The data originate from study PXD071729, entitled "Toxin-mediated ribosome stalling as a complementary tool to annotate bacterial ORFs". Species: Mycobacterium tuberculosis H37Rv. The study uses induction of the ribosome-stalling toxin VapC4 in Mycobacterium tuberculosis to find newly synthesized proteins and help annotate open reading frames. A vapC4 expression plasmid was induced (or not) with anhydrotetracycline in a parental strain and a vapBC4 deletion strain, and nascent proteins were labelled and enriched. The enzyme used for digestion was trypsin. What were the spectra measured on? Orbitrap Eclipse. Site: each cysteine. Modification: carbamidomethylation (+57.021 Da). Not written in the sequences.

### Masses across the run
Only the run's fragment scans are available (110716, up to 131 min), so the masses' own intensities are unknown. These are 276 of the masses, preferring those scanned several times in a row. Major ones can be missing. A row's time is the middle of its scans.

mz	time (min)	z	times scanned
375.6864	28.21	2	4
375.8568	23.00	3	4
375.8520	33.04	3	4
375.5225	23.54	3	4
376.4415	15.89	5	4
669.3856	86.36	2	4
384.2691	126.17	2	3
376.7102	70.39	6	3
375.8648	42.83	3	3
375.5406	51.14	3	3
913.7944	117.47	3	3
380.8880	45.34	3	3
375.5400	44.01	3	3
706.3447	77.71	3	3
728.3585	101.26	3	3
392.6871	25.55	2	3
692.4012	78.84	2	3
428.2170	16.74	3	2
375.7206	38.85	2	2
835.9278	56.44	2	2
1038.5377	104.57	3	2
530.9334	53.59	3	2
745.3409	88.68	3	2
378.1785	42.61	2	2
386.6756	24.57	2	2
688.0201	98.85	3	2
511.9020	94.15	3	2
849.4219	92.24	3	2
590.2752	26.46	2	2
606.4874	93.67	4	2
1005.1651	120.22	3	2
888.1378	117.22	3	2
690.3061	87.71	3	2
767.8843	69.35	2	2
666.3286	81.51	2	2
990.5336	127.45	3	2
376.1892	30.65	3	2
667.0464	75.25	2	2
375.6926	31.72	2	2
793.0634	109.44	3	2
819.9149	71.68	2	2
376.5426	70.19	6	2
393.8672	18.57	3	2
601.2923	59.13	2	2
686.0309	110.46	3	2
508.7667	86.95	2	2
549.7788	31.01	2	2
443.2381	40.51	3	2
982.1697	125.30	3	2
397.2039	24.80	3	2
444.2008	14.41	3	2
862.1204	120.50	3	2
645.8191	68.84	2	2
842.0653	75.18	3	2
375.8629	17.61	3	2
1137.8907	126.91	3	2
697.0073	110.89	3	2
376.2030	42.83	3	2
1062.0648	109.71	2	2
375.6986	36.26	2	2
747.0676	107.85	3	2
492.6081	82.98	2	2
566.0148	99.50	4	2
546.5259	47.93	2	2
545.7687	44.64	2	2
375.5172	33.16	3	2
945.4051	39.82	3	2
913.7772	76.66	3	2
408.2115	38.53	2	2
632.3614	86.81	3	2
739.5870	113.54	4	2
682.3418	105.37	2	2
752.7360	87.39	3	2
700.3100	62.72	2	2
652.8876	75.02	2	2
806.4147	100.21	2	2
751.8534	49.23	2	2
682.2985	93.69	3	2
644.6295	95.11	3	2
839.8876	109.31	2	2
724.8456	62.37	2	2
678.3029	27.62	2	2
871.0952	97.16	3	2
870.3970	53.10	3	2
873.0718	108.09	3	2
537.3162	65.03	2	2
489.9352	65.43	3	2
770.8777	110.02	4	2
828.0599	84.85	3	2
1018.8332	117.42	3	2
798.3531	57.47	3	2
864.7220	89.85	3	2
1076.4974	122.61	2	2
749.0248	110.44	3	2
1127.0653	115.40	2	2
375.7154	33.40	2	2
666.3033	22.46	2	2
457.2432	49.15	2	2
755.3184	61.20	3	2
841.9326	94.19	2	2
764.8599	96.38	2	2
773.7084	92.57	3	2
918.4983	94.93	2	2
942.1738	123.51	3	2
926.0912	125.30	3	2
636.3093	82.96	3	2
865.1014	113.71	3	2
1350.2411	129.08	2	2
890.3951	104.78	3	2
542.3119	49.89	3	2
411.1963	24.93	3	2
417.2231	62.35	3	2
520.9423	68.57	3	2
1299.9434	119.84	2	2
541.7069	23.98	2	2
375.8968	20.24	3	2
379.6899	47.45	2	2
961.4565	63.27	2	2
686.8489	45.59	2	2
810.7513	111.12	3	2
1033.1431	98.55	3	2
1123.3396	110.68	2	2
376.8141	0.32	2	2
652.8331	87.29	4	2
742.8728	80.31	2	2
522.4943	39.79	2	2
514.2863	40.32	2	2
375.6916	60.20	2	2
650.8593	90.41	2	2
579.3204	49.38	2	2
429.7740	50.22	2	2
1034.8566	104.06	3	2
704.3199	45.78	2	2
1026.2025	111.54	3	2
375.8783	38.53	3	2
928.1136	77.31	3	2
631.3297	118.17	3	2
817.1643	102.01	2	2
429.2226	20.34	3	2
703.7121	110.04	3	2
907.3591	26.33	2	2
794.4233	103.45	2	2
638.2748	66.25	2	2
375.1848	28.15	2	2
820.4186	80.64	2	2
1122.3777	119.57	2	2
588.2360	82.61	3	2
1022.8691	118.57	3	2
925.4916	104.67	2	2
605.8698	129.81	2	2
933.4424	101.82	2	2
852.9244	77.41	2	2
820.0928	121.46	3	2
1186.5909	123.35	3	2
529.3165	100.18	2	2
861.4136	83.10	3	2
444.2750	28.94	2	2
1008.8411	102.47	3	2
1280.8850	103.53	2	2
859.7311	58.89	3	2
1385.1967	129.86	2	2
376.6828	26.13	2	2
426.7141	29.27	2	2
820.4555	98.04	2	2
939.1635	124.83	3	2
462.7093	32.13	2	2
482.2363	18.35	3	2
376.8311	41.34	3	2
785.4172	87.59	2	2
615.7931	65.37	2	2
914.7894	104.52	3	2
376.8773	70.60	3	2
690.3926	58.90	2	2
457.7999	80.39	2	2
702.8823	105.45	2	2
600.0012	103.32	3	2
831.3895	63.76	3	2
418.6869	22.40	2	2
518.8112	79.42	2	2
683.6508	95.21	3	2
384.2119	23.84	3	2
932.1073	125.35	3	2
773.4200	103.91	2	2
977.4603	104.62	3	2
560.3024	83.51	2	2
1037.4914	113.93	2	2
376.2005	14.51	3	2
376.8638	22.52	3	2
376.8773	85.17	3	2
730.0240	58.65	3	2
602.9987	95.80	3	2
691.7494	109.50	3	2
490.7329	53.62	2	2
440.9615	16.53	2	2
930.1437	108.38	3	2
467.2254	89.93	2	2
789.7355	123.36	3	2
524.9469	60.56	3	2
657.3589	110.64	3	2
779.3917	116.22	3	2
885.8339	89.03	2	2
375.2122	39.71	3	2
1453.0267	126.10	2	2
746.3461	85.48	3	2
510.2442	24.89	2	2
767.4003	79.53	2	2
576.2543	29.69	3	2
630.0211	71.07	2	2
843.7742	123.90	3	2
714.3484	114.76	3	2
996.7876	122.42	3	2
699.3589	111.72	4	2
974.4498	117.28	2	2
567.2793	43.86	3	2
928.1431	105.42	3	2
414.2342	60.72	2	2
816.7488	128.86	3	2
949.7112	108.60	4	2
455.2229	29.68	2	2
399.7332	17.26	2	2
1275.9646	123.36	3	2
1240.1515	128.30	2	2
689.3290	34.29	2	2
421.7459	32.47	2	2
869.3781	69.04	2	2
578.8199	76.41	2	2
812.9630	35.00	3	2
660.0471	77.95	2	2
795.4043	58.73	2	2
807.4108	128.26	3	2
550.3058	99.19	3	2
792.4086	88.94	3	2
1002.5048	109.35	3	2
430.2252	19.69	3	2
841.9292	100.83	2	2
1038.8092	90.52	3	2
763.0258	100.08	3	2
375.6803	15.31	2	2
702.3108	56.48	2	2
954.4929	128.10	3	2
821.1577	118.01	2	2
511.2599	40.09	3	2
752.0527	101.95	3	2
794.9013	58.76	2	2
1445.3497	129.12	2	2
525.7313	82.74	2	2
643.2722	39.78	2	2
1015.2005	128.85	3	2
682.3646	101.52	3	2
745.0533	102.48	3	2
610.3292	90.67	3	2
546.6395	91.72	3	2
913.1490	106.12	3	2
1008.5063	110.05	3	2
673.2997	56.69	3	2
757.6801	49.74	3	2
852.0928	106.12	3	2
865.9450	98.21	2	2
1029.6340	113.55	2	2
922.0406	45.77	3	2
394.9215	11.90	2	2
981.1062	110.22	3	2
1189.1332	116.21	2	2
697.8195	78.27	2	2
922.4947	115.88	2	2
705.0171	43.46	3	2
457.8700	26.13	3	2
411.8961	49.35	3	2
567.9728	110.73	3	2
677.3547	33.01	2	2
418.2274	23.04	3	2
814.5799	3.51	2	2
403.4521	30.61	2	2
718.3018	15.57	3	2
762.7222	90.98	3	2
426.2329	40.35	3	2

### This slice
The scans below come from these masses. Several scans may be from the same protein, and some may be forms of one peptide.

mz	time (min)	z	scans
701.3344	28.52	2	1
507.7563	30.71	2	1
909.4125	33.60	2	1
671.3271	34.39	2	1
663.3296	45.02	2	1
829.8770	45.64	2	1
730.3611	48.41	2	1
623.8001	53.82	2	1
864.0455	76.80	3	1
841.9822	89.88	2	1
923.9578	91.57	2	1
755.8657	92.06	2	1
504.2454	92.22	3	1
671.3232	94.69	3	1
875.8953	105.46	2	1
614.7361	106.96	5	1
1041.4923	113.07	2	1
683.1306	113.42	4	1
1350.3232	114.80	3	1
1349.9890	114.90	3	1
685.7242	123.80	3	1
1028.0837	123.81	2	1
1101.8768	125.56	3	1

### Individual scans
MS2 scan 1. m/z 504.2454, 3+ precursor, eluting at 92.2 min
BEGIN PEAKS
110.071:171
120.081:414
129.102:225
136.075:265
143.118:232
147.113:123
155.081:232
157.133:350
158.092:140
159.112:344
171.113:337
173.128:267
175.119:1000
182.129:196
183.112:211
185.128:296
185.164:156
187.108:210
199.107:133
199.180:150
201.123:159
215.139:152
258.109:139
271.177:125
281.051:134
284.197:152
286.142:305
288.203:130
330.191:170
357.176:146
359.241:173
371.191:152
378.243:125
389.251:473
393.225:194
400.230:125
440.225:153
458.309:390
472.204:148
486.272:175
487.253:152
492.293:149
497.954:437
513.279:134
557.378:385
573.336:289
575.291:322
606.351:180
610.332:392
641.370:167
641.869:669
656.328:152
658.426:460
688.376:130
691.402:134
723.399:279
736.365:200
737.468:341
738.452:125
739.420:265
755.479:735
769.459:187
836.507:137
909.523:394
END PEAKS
Proposed peptide: TVDAVGTMDEVFAR
Certainty: 0.90
Not ruled out: n/a
From: Adenylate kinase (adk, P9WKF5)
Fragment annotation: 175.119 (y1) | 393.225 (y3) | 492.293 (y4) | 736.365 (y6) | 201.123 (b2) | 158.092 (y1-NH3) | 183.112 (b2-H2O) | 173.128 (a2) | 120.081 (imm F)
Apparently also in the isolation window: LAADVADVPTVVIAR [z=3] - 185.128 (b2) | 359.241 (y3) | 371.191 (b4) | 458.309 (y4) | 557.378 (y5) | 656.328 (b7) | 658.426 (y6) | 755.479 (y7)

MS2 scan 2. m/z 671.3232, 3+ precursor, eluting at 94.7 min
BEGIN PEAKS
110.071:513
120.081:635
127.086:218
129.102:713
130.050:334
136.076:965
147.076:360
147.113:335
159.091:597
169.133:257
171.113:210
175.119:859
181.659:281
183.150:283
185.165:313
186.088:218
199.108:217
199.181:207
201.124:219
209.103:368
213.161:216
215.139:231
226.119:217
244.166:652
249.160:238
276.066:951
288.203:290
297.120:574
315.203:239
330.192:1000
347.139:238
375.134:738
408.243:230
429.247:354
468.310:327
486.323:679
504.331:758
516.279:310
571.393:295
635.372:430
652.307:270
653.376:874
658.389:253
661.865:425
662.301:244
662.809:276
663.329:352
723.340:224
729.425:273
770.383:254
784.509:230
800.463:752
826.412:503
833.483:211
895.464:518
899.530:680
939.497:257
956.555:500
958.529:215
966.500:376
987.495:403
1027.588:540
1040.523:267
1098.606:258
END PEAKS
Proposed peptide: CDVLVSADWAESNLHAPK
Certainty: 0.90
Not ruled out: n/a
From: Putative thiosulfate sulfurtransferase (cysA1, P9WHF9)
Fragment annotation: 147.113 (y1) | 244.166 (y2) | 315.203 (y3) | 895.464 (y8) | 966.500 (y9) | 276.066 (b2) | 375.134 (b3) | 129.102 (y1-H2O) | 347.139 (a3) | 110.071 (imm H) | 159.091 (imm W)

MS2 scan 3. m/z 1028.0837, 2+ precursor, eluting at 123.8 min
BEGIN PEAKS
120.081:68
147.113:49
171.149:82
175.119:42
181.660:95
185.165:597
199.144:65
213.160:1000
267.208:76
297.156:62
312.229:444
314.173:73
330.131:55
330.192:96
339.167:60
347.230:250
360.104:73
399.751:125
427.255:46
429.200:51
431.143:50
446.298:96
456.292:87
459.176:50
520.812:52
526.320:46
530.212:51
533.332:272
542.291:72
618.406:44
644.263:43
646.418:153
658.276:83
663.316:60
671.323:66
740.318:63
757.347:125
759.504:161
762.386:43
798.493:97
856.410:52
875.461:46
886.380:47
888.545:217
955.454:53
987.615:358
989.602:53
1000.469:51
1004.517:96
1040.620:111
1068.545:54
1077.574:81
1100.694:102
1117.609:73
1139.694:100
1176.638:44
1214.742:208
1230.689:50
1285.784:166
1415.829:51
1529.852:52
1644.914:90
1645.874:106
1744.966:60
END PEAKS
Proposed peptide: VLVVDDEANIVELLSVSLK
Certainty: 0.99
Not ruled out: n/a
From: Possible two component system response transcriptional positive regulator PhoP (phoP, P71814)
Fragment annotation: 147.113 (y1) | 347.230 (y3) | 446.298 (y4) | 533.332 (y5) | 646.418 (y6) | 759.504 (y7) | 888.545 (y8) | 987.615 (y9) | 1100.694 (y10) | 1214.742 (y11) | 1285.784 (y12) | 1529.852 (y14) | 213.160 (b2) | 312.229 (b3) | 526.320 (b5) | 1068.545 (b10) | 185.165 (a2) | 171.149 (internal-VV-CO) | 199.144 (internal-VV) | 314.173 (internal-VVD) | 330.131 (internal-VDD) | 360.104 (internal-DDE) | 427.255 (internal-LVVD) | 429.200 (internal-VVDD) | 431.143 (internal-DDEA) | 459.176 (internal-VDDE)

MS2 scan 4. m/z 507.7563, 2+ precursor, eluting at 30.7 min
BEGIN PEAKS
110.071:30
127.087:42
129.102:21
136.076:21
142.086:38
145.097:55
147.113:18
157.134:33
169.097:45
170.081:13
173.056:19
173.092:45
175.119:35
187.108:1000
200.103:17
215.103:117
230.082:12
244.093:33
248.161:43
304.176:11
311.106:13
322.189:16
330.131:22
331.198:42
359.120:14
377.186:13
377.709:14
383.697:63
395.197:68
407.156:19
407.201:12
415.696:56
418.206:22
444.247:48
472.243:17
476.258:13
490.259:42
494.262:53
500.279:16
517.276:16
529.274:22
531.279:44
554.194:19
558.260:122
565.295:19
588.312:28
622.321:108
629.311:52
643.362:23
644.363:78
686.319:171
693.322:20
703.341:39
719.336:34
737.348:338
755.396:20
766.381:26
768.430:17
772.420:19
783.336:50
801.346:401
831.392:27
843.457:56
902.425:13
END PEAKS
Proposed peptide: ALHEM(+15.99)LER
Certainty: 0.90
Not ruled out: n/a
From: Adenylate kinase (adk, P9WKF5)
Fragment annotation: 175.119 (y1) | 693.322 (y5) | 415.696 (y6 2+) | 472.243 (y7 2+) | 322.189 (b3) | 766.381 (y6-CH4SO) | 383.697 (y6-CH4SO 2+) | 304.176 (b3-H2O) | 157.134 (a2) | 110.071 (imm H)
Apparently also in the isolation window: DVDGAYM(+15.99)TK [z=2] - 147.113 (y1) | 215.103 (b2) | 248.161 (y2) | 330.131 (b3) | 395.197 (y3) | 558.260 (y4) | 686.319 (y6) | 801.346 (y7)

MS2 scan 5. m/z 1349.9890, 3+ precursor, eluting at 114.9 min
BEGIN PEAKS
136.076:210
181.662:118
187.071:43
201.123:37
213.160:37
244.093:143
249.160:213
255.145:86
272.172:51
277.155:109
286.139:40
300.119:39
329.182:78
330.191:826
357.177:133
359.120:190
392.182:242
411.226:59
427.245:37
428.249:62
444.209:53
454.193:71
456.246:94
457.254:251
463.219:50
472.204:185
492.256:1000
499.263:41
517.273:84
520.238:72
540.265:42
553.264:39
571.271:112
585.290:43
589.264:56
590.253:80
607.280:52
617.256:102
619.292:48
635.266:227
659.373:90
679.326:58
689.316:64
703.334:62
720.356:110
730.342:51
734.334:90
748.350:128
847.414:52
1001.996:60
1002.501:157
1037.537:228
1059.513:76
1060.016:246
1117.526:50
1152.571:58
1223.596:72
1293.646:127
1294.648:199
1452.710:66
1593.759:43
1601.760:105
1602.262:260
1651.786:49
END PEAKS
Proposed peptide: YLDAGDLVPSDLTNELVDDRLNNPDAANGFILDGYPR
Certainty: 0.90
Not ruled out: n/a
From: Adenylate kinase (adk, P9WKF5)
Fragment annotation: 272.172 (y2) | 492.256 (y4) | 607.280 (y5) | 720.356 (y6) | 1037.537 (y9) | 1293.646 (y12) | 1001.996 (y18 2+) | 1059.513 (y19 2+) | 277.155 (b2) | 392.182 (b3) | 463.219 (b4) | 520.238 (b5) | 635.266 (b6) | 748.350 (b7) | 847.414 (b8) | 255.145 (y2-NH3) | 589.264 (y5-H2O) | 590.253 (y5-NH3) | 703.334 (y6-NH3) | 1601.760 (y15-H2O) | 617.256 (b6-H2O) | 730.342 (b7-H2O) | 249.160 (a2) | 187.071 (internal-DA) | 213.160 (internal-LV) | 244.093 (internal-NE) | 286.139 (internal-GDL) | 300.119 (internal-PSD) | 329.182 (internal-LTN) | 357.177 (internal-NEL) | 359.120 (internal-DAGD) | 444.209 (internal-DLTN) | 456.246 (internal-NELV) | 499.263 (internal-DRLN) | 136.076 (imm Y) | 1294.648 (y12 M+1)

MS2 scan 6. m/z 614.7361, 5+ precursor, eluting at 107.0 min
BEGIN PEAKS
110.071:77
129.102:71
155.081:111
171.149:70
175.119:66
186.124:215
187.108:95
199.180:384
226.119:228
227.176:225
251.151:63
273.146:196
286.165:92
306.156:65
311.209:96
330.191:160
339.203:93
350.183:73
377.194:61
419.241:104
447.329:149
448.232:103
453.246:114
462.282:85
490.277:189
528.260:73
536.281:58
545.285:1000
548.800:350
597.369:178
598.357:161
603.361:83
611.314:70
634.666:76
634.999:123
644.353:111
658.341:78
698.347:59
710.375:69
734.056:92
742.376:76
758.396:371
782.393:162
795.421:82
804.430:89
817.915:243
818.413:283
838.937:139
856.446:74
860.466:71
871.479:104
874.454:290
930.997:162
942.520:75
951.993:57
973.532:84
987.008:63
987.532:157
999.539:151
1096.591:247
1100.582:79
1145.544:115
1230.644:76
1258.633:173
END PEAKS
Proposed peptide: ILAPAHLPQEQSQRPGHIPGAINVPWSR
Certainty: 0.90
Not ruled out: n/a
From: Putative thiosulfate sulfurtransferase (cysA1, P9WHF9)
Fragment annotation: 175.119 (y1) | 448.232 (y3) | 545.285 (y4) | 273.146 (y4 2+) | 644.353 (y5) | 758.396 (y6) | 871.479 (y7) | 942.520 (y8) | 999.539 (y9) | 1096.591 (y10) | 548.800 (y10 2+) | 710.375 (y19 3+) | 227.176 (b2) | 603.361 (b6) | 930.997 (b17 2+) | 987.532 (b18 2+) | 528.260 (y4-NH3) | 462.282 (b9-H2O 2+) | 199.180 (a2) | 155.081 (internal-PG) | 226.119 (internal-PQ) | 251.151 (internal-HL) | 306.156 (internal-PAH) | 339.203 (internal-LPQ) | 377.194 (internal-APAH) | 419.241 (internal-PAHL) | 453.246 (internal-PGAIN) | 110.071 (imm H)

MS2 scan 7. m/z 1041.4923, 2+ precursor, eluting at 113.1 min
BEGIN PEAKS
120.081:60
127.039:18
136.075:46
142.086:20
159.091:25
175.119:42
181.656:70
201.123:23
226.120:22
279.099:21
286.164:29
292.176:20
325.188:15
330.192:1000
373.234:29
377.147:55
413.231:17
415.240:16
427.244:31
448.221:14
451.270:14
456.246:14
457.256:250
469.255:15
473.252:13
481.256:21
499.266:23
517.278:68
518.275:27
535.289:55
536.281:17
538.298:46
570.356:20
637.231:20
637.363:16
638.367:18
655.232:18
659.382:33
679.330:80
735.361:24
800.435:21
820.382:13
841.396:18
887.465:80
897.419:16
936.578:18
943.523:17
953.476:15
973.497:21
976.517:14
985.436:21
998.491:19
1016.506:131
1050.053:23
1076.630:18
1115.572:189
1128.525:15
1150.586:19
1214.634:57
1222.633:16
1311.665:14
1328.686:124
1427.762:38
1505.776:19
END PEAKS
Proposed peptide: YDFGGDVNVVESYVSYLR
Certainty: 0.99
Not ruled out: n/a
From: Possible two component system response transcriptional positive regulator PhoP (phoP, P71814)
Fragment annotation: 175.119 (y1) | 451.270 (y3) | 538.298 (y4) | 637.363 (y5) | 800.435 (y6) | 887.465 (y7) | 1016.506 (y8) | 1115.572 (y9) | 1214.634 (y10) | 1328.686 (y11) | 1427.762 (y12) | 279.099 (b2) | 655.232 (b6) | 998.491 (y8-H2O) | 1311.665 (y11-NH3) | 637.231 (b6-H2O) | 377.147 (internal-DFGG) | 120.081 (imm F) | 136.075 (imm Y)

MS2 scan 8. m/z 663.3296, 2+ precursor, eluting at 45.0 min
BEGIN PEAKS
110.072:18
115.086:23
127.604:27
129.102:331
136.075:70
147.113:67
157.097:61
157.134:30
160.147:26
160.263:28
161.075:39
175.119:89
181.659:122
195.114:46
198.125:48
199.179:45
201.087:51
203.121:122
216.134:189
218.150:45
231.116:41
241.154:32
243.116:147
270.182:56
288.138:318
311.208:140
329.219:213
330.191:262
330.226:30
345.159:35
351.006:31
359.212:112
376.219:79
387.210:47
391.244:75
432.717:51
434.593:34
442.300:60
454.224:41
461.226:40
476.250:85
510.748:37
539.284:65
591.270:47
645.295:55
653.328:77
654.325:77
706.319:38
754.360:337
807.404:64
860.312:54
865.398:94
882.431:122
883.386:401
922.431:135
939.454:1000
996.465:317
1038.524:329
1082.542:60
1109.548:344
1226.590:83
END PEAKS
Proposed peptide: VGMVGQTNYSAAK
Certainty: 0.99
Not ruled out: n/a
From: Uncharacterized oxidoreductase Rv1350 (fabG2, P9WGR9)
Fragment annotation: 147.113 (y1) | 218.150 (y2) | 376.219 (y4) | 539.284 (y5) | 653.328 (y6) | 882.431 (y8) | 939.454 (y9) | 1038.524 (y10) | 1226.590 (y12) | 157.097 (b2) | 288.138 (b3) | 387.210 (b4) | 865.398 (y8-NH3) | 432.717 (y8-H2O 2+) | 922.431 (y9-NH3) | 461.226 (y9-H2O 2+) | 129.102 (a2) | 359.212 (a4) | 654.325 (prec-H2O 2+) | 203.121 (internal-MV-CO) | 231.116 (internal-MV) | 345.159 (internal-GMVG) | 136.075 (imm Y)

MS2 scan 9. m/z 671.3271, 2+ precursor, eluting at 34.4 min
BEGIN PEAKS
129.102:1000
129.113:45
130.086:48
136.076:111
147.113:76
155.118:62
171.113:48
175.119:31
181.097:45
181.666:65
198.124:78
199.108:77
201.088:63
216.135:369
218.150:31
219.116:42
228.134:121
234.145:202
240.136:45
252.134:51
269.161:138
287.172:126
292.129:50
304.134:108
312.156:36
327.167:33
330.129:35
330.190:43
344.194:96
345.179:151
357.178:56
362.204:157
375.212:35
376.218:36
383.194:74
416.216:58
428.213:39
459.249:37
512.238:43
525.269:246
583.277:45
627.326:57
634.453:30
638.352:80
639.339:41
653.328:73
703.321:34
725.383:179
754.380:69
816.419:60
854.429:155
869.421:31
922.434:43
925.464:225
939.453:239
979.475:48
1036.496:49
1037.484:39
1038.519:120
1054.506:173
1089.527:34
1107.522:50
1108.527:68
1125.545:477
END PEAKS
Relative to scan 8, the neutral mass is about 15.99 Da heavier. The peaks in common include scan 8's y1, y2, y4, y6, y9 and y10. Moved by the same mass: that scan's b3 to 304.134.
Proposed peptide: VGM(+15.99)VGQTNYSAAK
Certainty: 0.99
Not ruled out: n/a
From: Uncharacterized oxidoreductase Rv1350 (fabG2, P9WGR9)
Fragment annotation: 147.113 (y1) | 218.150 (y2) | 376.218 (y4) | 653.328 (y6) | 327.167 (y6 2+) | 754.380 (y7) | 939.453 (y9) | 1038.519 (y10) | 304.134 (b3) | 130.086 (y1-NH3) | 922.434 (y9-NH3) | 240.136 (b3-CH4SO) | 129.102 (a2) | 136.076 (imm Y)
Apparently also in the isolation window: SKAEAESLYQSK [z=2] - 216.135 (b2) | 234.145 (y2) | 287.172 (b3) | 362.204 (y3) | 416.216 (b4) | 525.269 (y4) | 638.352 (y5) | 725.383 (y6) | 854.429 (y7) | 925.464 (y8) | 979.475 (b9) | 1054.506 (y9) | 1125.545 (y10)

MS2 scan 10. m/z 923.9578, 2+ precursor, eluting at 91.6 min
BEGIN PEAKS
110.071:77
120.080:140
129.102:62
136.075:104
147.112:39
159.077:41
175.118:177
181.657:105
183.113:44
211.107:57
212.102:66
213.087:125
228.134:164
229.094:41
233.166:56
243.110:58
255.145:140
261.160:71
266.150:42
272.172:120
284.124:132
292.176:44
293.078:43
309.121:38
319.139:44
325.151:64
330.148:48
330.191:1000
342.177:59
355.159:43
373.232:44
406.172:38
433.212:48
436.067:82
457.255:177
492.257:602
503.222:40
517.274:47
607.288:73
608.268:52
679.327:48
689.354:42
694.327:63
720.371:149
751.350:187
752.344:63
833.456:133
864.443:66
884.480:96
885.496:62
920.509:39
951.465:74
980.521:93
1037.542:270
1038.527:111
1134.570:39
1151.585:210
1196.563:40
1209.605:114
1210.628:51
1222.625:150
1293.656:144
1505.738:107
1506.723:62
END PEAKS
Against scan 5, this peptide measures about 2201.04 Da lighter. Shared peaks include scan 5's y2, y4, y5, y6, y9 and y12.
Proposed peptide: LNNPDAANGFILDGYPR
Certainty: 0.99
Not ruled out: n/a
From: Adenylate kinase (adk, P9WKF5)
Fragment annotation: 175.118 (y1) | 272.172 (y2) | 492.257 (y4) | 607.288 (y5) | 720.371 (y6) | 833.456 (y7) | 980.521 (y8) | 1037.542 (y9) | 1151.585 (y10) | 1222.625 (y11) | 1293.656 (y12) | 1505.738 (y14) | 228.134 (b2) | 342.177 (b3) | 255.145 (y2-NH3) | 1134.570 (y10-NH3) | 211.107 (b2-NH3) | 325.151 (b3-NH3) | 608.268 (b6-NH3) | 212.102 (internal-NP) | 213.087 (internal-PD) | 229.094 (internal-NN) | 233.166 (internal-FI-CO) | 243.110 (internal-ANG) | 261.160 (internal-FI) | 284.124 (internal-PDA) | 319.139 (internal-NGF) | 355.159 (internal-PDAA) | 120.080 (imm F) | 136.075 (imm Y)

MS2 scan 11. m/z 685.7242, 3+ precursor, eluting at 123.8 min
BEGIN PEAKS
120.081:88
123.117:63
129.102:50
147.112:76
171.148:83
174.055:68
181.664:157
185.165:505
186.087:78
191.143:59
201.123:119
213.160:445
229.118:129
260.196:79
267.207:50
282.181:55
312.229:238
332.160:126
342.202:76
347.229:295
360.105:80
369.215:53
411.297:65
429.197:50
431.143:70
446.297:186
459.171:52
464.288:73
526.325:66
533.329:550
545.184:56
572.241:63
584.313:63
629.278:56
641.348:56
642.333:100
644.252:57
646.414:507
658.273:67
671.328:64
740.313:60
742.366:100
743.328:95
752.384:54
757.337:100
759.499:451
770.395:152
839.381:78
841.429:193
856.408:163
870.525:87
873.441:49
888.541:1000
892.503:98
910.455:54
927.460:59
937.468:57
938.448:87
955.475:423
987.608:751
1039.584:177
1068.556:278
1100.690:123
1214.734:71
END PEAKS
The same neutral mass as scan 3, at another charge and at about the same time. Shared peaks include that scan's y4, y5, y6, y7, y8, y9, y10 and y11.
Proposed peptide: VLVVDDEANIVELLSVSLK
Certainty: 0.99
Not ruled out: n/a
From: Possible two component system response transcriptional positive regulator PhoP (phoP, P71814)
Fragment annotation: 147.112 (y1) | 260.196 (y2) | 347.229 (y3) | 446.297 (y4) | 533.329 (y5) | 646.414 (y6) | 759.499 (y7) | 888.541 (y8) | 987.608 (y9) | 1100.690 (y10) | 1214.734 (y11) | 213.160 (b2) | 312.229 (b3) | 411.297 (b4) | 526.325 (b5) | 641.348 (b6) | 770.395 (b7) | 841.429 (b8) | 955.475 (b9) | 1068.556 (b10) | 129.102 (y1-H2O) | 870.525 (y8-H2O) | 752.384 (b7-H2O) | 937.468 (b9-H2O) | 938.448 (b9-NH3) | 185.165 (a2) | 186.087 (internal-AN) | 201.123 (internal-LS) | 229.118 (internal-VE) | 342.202 (internal-IVE) | 360.105 (internal-DDE) | 429.197 (internal-VVDD) | 431.143 (internal-DDEA) | 459.171 (internal-VDDE)

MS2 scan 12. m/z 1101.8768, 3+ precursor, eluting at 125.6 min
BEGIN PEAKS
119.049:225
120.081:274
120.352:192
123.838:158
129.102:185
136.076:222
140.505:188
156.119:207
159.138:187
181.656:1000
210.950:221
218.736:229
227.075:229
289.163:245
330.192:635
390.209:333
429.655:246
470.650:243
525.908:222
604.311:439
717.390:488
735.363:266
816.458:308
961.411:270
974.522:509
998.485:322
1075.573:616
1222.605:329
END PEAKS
Proposed peptide: AGEPSEVASVAVFLASDLSSYM(+15.99)TGTVLDVTGGR isolated at M+1
Certainty: 0.90
Not ruled out: n/a
From: Uncharacterized oxidoreductase Rv1350 (fabG2, P9WGR9)
Fragment annotation: 289.163 (y3) | 390.209 (y4) | 604.311 (y6) | 717.390 (y7) | 816.458 (y8) | 974.522 (y10) | 1075.573 (y11) | 1222.605 (y12) | 998.485 (b11) | 120.081 (imm F) | 136.076 (imm Y)

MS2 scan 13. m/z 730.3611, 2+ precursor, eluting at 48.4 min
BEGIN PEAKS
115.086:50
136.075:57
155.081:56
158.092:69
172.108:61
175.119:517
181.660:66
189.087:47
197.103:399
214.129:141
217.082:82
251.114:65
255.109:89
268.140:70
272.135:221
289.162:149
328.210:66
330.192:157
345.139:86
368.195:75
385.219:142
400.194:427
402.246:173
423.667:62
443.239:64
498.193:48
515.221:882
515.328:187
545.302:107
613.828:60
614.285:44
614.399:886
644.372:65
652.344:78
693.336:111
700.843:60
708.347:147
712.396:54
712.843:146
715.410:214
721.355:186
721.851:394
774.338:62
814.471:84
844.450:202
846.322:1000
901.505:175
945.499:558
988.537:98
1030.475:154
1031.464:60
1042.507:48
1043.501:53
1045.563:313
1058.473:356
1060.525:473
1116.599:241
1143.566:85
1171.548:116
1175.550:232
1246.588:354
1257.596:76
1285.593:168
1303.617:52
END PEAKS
Proposed peptide: GRADDTDDVILNR
Certainty: 0.99
Not ruled out: n/a
From: Adenylate kinase (adk, P9WKF5)
Fragment annotation: 175.119 (y1) | 289.162 (y2) | 402.246 (y3) | 515.328 (y4) | 614.399 (y5) | 844.450 (y7) | 945.499 (y8) | 1060.525 (y9) | 1175.550 (y10) | 1246.588 (y11) | 214.129 (b2) | 400.194 (b4) | 515.221 (b5) | 846.322 (b8) | 423.667 (b8 2+) | 1058.473 (b10) | 1171.548 (b11) | 1285.593 (b12) | 158.092 (y1-NH3) | 272.135 (y2-NH3) | 385.219 (y3-NH3) | 712.396 (y6-NH3) | 1042.507 (y9-H2O) | 1043.501 (y9-NH3) | 693.336 (y12-NH3 2+) | 197.103 (b2-NH3) | 268.140 (b3-NH3) | 498.193 (b5-NH3) | 1030.475 (a10) | 1143.566 (a11) | 1257.596 (a12) | 721.355 (prec-H2O 2+) | 721.851 (prec-NH3 2+)
Apparently also in the isolation window: SEQAGSSVAVIQER [z=2] - 217.082 (b2) | 345.139 (b3) | 545.302 (y4) | 644.372 (y5) | 715.410 (y6) | 814.471 (y7) | 901.505 (y8) | 988.537 (y9) | 1045.563 (y10) | 1116.599 (y11)

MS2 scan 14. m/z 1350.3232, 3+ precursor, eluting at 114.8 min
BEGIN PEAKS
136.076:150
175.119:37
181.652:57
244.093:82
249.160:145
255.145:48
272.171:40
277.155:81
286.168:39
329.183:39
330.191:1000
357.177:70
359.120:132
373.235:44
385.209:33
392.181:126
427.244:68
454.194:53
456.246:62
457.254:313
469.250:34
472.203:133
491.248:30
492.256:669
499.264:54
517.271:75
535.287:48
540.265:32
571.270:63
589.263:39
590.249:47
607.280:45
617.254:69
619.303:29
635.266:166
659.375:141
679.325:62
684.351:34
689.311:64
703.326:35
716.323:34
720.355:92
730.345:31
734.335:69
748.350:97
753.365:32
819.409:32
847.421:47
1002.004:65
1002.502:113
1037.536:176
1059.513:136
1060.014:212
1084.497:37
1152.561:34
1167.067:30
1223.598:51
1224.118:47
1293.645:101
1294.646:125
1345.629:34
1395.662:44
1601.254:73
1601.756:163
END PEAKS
Against scan 5, this peptide measures about 1.00 Da heavier. Recurring here: scan 5's b6, b7, b8, y2, y4, y5, y6 and y9. Moved by the same mass, divided by the ion's charge: scan 5's y12 to 1294.646, y18 2+ to 1002.502, y19 2+ to 1060.014.
Proposed peptide: YLDAGDLVPSDLTNELVDDRLNNPDAAN(+0.98)GFILDGYPR
Certainty: 0.95
Not ruled out: n/a
From: Adenylate kinase (adk, P9WKF5)
Fragment annotation: 175.119 (y1) | 272.171 (y2) | 492.256 (y4) | 607.280 (y5) | 720.355 (y6) | 1037.536 (y9) | 1152.561 (y10) | 1223.598 (y11) | 1294.646 (y12) | 1002.502 (y18 2+) | 1060.014 (y19 2+) | 1167.067 (y21 2+) | 1395.662 (y25 2+) | 1601.756 (y29 2+) | 277.155 (b2) | 392.181 (b3) | 635.266 (b6) | 748.350 (b7) | 847.421 (b8) | 255.145 (y2-NH3) | 589.263 (y5-H2O) | 590.249 (y5-NH3) | 617.254 (b6-H2O) | 730.345 (b7-H2O) | 249.160 (a2) | 244.093 (internal-NE) | 329.183 (internal-LTN) | 357.177 (internal-NEL) | 359.120 (internal-DAGD) | 385.209 (internal-GDLV) | 456.246 (internal-NELV) | 499.264 (internal-DRLN) | 136.076 (imm Y)

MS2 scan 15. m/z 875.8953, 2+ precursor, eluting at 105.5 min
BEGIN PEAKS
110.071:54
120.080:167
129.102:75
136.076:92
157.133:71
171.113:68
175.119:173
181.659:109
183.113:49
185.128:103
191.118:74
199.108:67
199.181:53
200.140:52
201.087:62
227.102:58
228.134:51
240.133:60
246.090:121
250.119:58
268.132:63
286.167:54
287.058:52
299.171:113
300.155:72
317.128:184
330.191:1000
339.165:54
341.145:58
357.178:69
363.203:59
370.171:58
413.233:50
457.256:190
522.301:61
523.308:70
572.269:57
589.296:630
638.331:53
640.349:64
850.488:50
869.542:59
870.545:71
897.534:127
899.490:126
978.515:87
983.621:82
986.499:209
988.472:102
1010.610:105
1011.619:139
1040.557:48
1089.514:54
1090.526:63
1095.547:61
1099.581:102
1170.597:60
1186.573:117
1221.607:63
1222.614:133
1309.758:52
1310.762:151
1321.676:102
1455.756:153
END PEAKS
Proposed peptide: none found

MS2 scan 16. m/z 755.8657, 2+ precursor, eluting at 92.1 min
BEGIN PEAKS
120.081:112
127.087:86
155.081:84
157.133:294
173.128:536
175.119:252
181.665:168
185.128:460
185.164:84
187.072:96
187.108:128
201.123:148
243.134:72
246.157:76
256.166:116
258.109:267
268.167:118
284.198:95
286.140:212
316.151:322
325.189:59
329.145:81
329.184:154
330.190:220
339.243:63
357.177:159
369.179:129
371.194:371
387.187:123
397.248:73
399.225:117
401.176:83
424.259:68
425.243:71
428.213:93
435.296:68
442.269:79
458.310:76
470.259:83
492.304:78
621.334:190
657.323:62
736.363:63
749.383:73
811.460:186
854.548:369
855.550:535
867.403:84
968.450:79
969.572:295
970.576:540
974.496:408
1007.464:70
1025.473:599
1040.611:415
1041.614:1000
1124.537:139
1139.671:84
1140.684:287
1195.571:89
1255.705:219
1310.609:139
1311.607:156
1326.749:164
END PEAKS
Same neutral mass as scan 1, in a different charge state and at about the same time. The peaks in common include that scan's b2, y1 and y6.
Proposed peptide: TVDAVGTMDEVFAR
Certainty: 0.99
Not ruled out: n/a
From: Adenylate kinase (adk, P9WKF5)
Fragment annotation: 175.119 (y1) | 246.157 (y2) | 621.334 (y5) | 736.363 (y6) | 867.403 (y7) | 968.450 (y8) | 1025.473 (y9) | 1124.537 (y10) | 1195.571 (y11) | 1310.609 (y12) | 201.123 (b2) | 316.151 (b3) | 387.187 (b4) | 1007.464 (y9-H2O) | 369.179 (b4-H2O) | 173.128 (a2) | 286.140 (internal-VDA) | 329.184 (internal-AVGT) | 120.081 (imm F) | 1311.607 (y12 M+1)
Apparently also in the isolation window: LAADVADVPTVVIAR [z=2] - 185.128 (b2) | 256.166 (b3) | 371.194 (b4) | 458.310 (y4) | 470.259 (b5) | 854.548 (y8) | 969.572 (y9) | 1040.611 (y10) | 1139.671 (y11)

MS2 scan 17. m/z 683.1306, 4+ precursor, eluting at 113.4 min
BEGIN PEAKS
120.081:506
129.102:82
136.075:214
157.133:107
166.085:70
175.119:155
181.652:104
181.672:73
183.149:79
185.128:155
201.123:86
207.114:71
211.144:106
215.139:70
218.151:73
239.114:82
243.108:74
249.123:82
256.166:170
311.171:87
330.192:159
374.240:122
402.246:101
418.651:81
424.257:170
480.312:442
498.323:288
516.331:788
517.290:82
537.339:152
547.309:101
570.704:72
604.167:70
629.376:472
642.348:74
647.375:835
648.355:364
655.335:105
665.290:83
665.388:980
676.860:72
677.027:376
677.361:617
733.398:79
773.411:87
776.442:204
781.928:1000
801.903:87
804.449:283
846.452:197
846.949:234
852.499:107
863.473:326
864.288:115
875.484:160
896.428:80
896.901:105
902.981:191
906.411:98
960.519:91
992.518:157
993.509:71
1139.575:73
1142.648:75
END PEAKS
Proposed peptide: IAAIVASAIEYEIKDPGLAGVTITDAK
Certainty: 0.90
Not ruled out: n/a
From: Ribosome-binding factor A (rbfA, P9WHJ7)
Fragment annotation: 218.151 (y2) | 547.309 (y5) | 648.355 (y6) | 804.449 (y8) | 875.484 (y9) | 1142.648 (y12) | 960.519 (y18 2+) | 185.128 (b2) | 256.166 (b3) | 129.102 (y1-H2O) | 201.123 (y2-NH3) | 157.133 (a2) | 136.075 (imm Y)

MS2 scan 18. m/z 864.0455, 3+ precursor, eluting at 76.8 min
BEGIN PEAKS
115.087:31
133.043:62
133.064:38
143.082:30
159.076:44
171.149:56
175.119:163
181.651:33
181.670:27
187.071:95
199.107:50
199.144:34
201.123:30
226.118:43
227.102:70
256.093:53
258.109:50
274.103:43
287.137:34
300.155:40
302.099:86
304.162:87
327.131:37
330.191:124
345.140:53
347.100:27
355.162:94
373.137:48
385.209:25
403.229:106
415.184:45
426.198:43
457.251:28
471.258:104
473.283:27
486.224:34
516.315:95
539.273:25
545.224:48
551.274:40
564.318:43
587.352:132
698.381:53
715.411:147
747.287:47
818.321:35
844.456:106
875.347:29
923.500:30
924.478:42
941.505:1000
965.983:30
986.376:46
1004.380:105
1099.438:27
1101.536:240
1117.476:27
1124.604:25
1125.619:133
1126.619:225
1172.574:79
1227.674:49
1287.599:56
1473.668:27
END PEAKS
Proposed peptide: AADSAESDAGELGEDACPEQALVER
Certainty: 0.99
Not ruled out: n/a
From: Membrane protein (A4S10_00191, A0A0E8UHZ5)
Fragment annotation: 175.119 (y1) | 304.162 (y2) | 403.229 (y3) | 516.315 (y4) | 587.352 (y5) | 715.411 (y6) | 844.456 (y7) | 941.505 (y8) | 471.258 (y8 2+) | 1101.536 (y9) | 551.274 (y9 2+) | 1172.574 (y10) | 1287.599 (y11) | 1473.668 (y13) | 143.082 (b2) | 258.109 (b3) | 345.140 (b4) | 545.224 (b6) | 747.287 (b8) | 818.321 (b9) | 875.347 (b10) | 1004.380 (b11) | 1117.476 (b12) | 287.137 (y2-NH3) | 698.381 (y6-NH3) | 923.500 (y8-H2O) | 924.478 (y8-NH3) | 327.131 (b4-H2O) | 986.376 (b11-H2O) | 115.087 (a2) | 159.076 (internal-SA) | 187.071 (internal-AD) | 199.107 (internal-PE-CO) | 227.102 (internal-PE) | 256.093 (internal-ADS-H2O) | 274.103 (internal-ADS) | 300.155 (internal-GEL) | 302.099 (internal-GED) | 347.100 (internal-DAC) | 355.162 (internal-PEQ) | 373.137 (internal-DAGE) | 415.184 (internal-LGED) | 426.198 (internal-PEQA) | 133.043 (imm C(cam))

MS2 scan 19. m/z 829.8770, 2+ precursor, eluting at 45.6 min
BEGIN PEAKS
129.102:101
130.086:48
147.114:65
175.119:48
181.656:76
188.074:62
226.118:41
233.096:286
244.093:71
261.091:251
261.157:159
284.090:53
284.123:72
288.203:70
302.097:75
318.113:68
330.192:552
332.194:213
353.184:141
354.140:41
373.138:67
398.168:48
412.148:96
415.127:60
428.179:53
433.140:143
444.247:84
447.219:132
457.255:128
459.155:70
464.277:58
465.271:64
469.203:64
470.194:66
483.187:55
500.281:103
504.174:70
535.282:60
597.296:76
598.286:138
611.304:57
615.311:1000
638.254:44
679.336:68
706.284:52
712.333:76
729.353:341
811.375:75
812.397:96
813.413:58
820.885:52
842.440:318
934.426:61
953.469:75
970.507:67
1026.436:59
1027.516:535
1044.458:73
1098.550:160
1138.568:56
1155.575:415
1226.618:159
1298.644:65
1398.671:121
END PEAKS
Proposed peptide: MEGDAGAGQLNPADANK
Certainty: 0.99
Not ruled out: n/a
From: Membrane protein (A4S10_00191, A0A0E8UHZ5)
Fragment annotation: 147.114 (y1) | 261.157 (y2) | 332.194 (y3) | 447.219 (y4) | 615.311 (y6) | 729.353 (y7) | 842.440 (y8) | 970.507 (y9) | 1027.516 (y10) | 1098.550 (y11) | 1155.575 (y12) | 1226.618 (y13) | 1398.671 (y15) | 261.091 (b2) | 318.113 (b3) | 433.140 (b4) | 504.174 (b5) | 1044.458 (b11) | 129.102 (y1-H2O) | 130.086 (y1-NH3) | 597.296 (y6-H2O) | 598.286 (y6-NH3) | 712.333 (y7-NH3) | 953.469 (y9-NH3) | 1138.568 (y12-NH3) | 415.127 (b4-H2O) | 1026.436 (b11-H2O) | 233.096 (a2) | 820.885 (prec-H2O 2+) | 244.093 (internal-GDA) | 284.090 (internal-EGD-H2O) | 284.123 (internal-PAD) | 302.097 (internal-EGD) | 373.138 (internal-EGDA) | 398.168 (internal-NPAD) | 469.203 (internal-PADAN)

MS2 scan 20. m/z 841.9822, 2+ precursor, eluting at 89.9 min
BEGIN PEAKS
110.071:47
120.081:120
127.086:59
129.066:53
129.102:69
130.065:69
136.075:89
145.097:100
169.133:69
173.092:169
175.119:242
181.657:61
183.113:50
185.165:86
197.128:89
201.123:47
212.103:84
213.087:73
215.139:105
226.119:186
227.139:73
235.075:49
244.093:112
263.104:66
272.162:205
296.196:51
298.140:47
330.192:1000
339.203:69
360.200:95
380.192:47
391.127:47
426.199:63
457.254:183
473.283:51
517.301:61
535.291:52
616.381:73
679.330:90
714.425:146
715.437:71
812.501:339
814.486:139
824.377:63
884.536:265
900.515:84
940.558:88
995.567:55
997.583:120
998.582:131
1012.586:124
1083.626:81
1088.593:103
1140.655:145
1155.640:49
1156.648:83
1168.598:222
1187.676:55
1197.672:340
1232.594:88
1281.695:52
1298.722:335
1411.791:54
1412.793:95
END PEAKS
Proposed peptide: TAVITGGAQGLGLAIGQR
Certainty: 0.99
Not ruled out: n/a
From: Uncharacterized oxidoreductase Rv1350 (fabG2, P9WGR9)
Fragment annotation: 175.119 (y1) | 360.200 (y3) | 473.283 (y4) | 714.425 (y7) | 884.536 (y9) | 1012.586 (y10) | 1083.626 (y11) | 1140.655 (y12) | 1197.672 (y13) | 1298.722 (y14) | 1411.791 (y15) | 173.092 (b2) | 272.162 (b3) | 995.567 (y10-NH3) | 1281.695 (y14-NH3) | 145.097 (a2)

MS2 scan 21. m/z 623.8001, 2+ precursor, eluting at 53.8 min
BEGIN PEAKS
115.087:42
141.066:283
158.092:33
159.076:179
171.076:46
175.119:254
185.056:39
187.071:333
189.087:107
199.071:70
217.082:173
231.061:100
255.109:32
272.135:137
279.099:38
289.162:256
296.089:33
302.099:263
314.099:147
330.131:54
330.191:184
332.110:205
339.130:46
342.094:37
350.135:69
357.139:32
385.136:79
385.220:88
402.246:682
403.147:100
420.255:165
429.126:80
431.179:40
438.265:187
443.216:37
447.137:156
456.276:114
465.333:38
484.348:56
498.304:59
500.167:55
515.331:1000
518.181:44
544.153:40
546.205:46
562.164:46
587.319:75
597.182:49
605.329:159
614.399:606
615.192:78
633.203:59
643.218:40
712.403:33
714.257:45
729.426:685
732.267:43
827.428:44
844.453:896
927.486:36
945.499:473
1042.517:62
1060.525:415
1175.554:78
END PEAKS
Relative to scan 13, the neutral mass is about 213.12 Da lighter. The peaks in common include scan 13's y2, y3, y4, y5, y7, y8, y9 and y10. Shifted by that mass: scan 13's b4 to 187.071 (b2 here), b5 to 302.099 (b3 here), b8 to 633.203 (b6 here).
Proposed peptide: ADDTDDVILNR
Certainty: 0.99
Not ruled out: n/a
From: Adenylate kinase (adk, P9WKF5)
Fragment annotation: 175.119 (y1) | 289.162 (y2) | 402.246 (y3) | 515.331 (y4) | 614.399 (y5) | 729.426 (y6) | 844.453 (y7) | 945.499 (y8) | 1060.525 (y9) | 1175.554 (y10) | 187.071 (b2) | 302.099 (b3) | 403.147 (b4) | 633.203 (b6) | 732.267 (b7) | 158.092 (y1-NH3) | 272.135 (y2-NH3) | 385.220 (y3-NH3) | 498.304 (y4-NH3) | 712.403 (y6-NH3) | 827.428 (y7-NH3) | 927.486 (y8-H2O) | 1042.517 (y9-H2O) | 385.136 (b4-H2O) | 500.167 (b5-H2O) | 615.192 (b6-H2O) | 714.257 (b7-H2O) | 159.076 (a2) | 189.087 (internal-DT-CO) | 199.071 (internal-DT-H2O) | 217.082 (internal-DT) | 231.061 (internal-DD) | 314.099 (internal-DDT-H2O) | 330.131 (internal-DDV) | 332.110 (internal-DDT) | 431.179 (internal-TDDV) | 443.216 (internal-DDVI) | 447.137 (internal-DDTD)

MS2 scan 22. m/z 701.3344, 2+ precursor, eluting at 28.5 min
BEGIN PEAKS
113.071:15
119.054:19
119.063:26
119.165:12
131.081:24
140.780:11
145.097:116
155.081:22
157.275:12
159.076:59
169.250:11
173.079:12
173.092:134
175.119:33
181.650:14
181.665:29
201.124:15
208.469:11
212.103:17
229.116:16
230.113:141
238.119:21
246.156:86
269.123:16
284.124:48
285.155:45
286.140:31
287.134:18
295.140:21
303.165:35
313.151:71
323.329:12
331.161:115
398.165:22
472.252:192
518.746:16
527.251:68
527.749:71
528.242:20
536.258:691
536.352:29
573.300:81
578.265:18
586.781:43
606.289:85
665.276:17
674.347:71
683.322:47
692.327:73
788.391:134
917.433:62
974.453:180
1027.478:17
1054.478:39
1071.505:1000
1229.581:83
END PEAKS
Proposed peptide: TAGTPGENTTPEAR
Certainty: 0.99
Not ruled out: n/a
From: Possible two component system response transcriptional positive regulator PhoP (phoP, P71814)
Fragment annotation: 175.119 (y1) | 246.156 (y2) | 472.252 (y4) | 573.300 (y5) | 674.347 (y6) | 788.391 (y7) | 917.433 (y8) | 974.453 (y9) | 1071.505 (y10) | 536.258 (y10 2+) | 586.781 (y11 2+) | 1229.581 (y12) | 173.092 (b2) | 230.113 (b3) | 331.161 (b4) | 1027.478 (b11) | 1054.478 (y10-NH3) | 527.251 (y10-H2O 2+) | 527.749 (y10-NH3 2+) | 578.265 (y11-NH3 2+) | 606.289 (y12-H2O 2+) | 155.081 (b2-H2O) | 212.103 (b3-H2O) | 313.151 (b4-H2O) | 145.097 (a2) | 303.165 (a4) | 692.327 (prec-H2O 2+) | 131.081 (internal-GT-CO) | 159.076 (internal-GT) | 284.124 (internal-PGE) | 398.165 (internal-PGEN)

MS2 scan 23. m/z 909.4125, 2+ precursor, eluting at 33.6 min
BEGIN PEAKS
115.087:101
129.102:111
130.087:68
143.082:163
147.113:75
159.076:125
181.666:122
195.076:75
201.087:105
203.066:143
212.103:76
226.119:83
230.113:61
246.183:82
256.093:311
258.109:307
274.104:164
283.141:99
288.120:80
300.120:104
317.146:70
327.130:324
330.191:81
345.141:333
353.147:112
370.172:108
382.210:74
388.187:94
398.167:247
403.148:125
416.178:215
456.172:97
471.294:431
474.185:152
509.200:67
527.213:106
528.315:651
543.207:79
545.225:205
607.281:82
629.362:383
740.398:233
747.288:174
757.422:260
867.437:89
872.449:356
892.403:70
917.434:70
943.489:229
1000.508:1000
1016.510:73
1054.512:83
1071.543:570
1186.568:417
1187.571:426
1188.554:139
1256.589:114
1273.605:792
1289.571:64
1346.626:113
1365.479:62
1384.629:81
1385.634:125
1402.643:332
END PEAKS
Proposed peptide: AADSAESDAGADQTGPQVK
Certainty: 0.99
Not ruled out: n/a
From: Membrane protein (A4S10_00191, A0A0E8UHZ5)
Fragment annotation: 147.113 (y1) | 246.183 (y2) | 471.294 (y4) | 528.315 (y5) | 629.362 (y6) | 757.422 (y7) | 872.449 (y8) | 943.489 (y9) | 1000.508 (y10) | 1071.543 (y11) | 1186.568 (y12) | 1273.605 (y13) | 1402.643 (y14) | 143.082 (b2) | 258.109 (b3) | 345.141 (b4) | 416.178 (b5) | 545.225 (b6) | 747.288 (b8) | 129.102 (y1-H2O) | 130.087 (y1-NH3) | 740.398 (y7-NH3) | 1054.512 (y11-NH3) | 1256.589 (y13-NH3) | 1384.629 (y14-H2O) | 1385.634 (y14-NH3) | 327.130 (b4-H2O) | 398.167 (b5-H2O) | 527.213 (b6-H2O) | 115.087 (a2) | 230.113 (a3) | 317.146 (a4) | 388.187 (a5) | 159.076 (internal-SA) | 201.087 (internal-AE) | 203.066 (internal-DS) | 226.119 (internal-PQ) | 256.093 (internal-ADS-H2O) | 274.104 (internal-ADS) | 283.141 (internal-GPQ) | 288.120 (internal-SAE) | 382.210 (internal-GPQV) | 403.148 (internal-DSAE) | 1187.571 (y12 M+1)

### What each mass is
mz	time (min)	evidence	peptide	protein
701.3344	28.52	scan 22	TAGTPGENTTPEAR	phoP
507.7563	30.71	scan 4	ALHEM(+15.99)LER	adk
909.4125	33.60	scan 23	AADSAESDAGADQTGPQVK	Membrane protein (A0A0E8UHZ5)
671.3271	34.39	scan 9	VGM(+15.99)VGQTNYSAAK	fabG2
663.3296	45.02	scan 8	VGMVGQTNYSAAK	fabG2
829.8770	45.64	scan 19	MEGDAGAGQLNPADANK	Membrane protein (A0A0E8UHZ5)
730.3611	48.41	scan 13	GRADDTDDVILNR	adk
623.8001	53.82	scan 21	ADDTDDVILNR	adk
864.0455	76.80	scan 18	AADSAESDAGELGEDACPEQALVER	Membrane protein (A0A0E8UHZ5)
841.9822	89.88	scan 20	TAVITGGAQGLGLAIGQR	fabG2
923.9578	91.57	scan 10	LNNPDAANGFILDGYPR	adk
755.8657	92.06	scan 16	TVDAVGTMDEVFAR	adk
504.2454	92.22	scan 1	TVDAVGTMDEVFAR	adk
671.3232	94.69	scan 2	CDVLVSADWAESNLHAPK	cysA1
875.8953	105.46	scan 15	unassigned	-
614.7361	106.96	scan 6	ILAPAHLPQEQSQRPGHIPGAINVPWSR	cysA1
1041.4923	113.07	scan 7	YDFGGDVNVVESYVSYLR	phoP
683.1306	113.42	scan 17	IAAIVASAIEYEIKDPGLAGVTITDAK	rbfA
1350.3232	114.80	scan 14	YLDAGDLVPSDLTNELVDDRLNNPDAAN(+0.98)GFILDGYPR	adk
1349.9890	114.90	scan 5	YLDAGDLVPSDLTNELVDDRLNNPDAANGFILDGYPR	adk
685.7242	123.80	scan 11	VLVVDDEANIVELLSVSLK	phoP
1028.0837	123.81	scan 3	VLVVDDEANIVELLSVSLK	phoP
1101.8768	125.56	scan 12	AGEPSEVASVAVFLASDLSSYM(+15.99)TGTVLDVTGGR isolated at M+1	fabG2

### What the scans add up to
- Scans 1, 4, 5, 10, 13, 14, 16 and 21: 6 peptides of Adenylate kinase (adk, P9WKF5). These scans cover residues 52-88, 95-102, 128-140 and 161-174 of its 181 residues.
- Scans 2 and 6: 2 peptides of Putative thiosulfate sulfurtransferase (cysA1, P9WHF9). These scans cover residues 4-21 and 173-200 of its 277 residues.
- Scans 3, 7, 11 and 22: 3 peptides of Possible two component system response transcriptional positive regulator PhoP (phoP, P71814). These scans cover residues 9-41 and 205-222 of its 247 residues.
- Scans 8, 9, 12 and 20: 3 peptides of Uncharacterized oxidoreductase Rv1350 (fabG2, P9WGR9). These scans cover residues 9-26, 147-159 and 213-245 of its 247 residues.
- Scans 18, 19 and 23: 3 peptides of Membrane protein (A4S10_00191, A0A0E8UHZ5). These scans cover residues 1-17 and 25-68 of its 235 residues.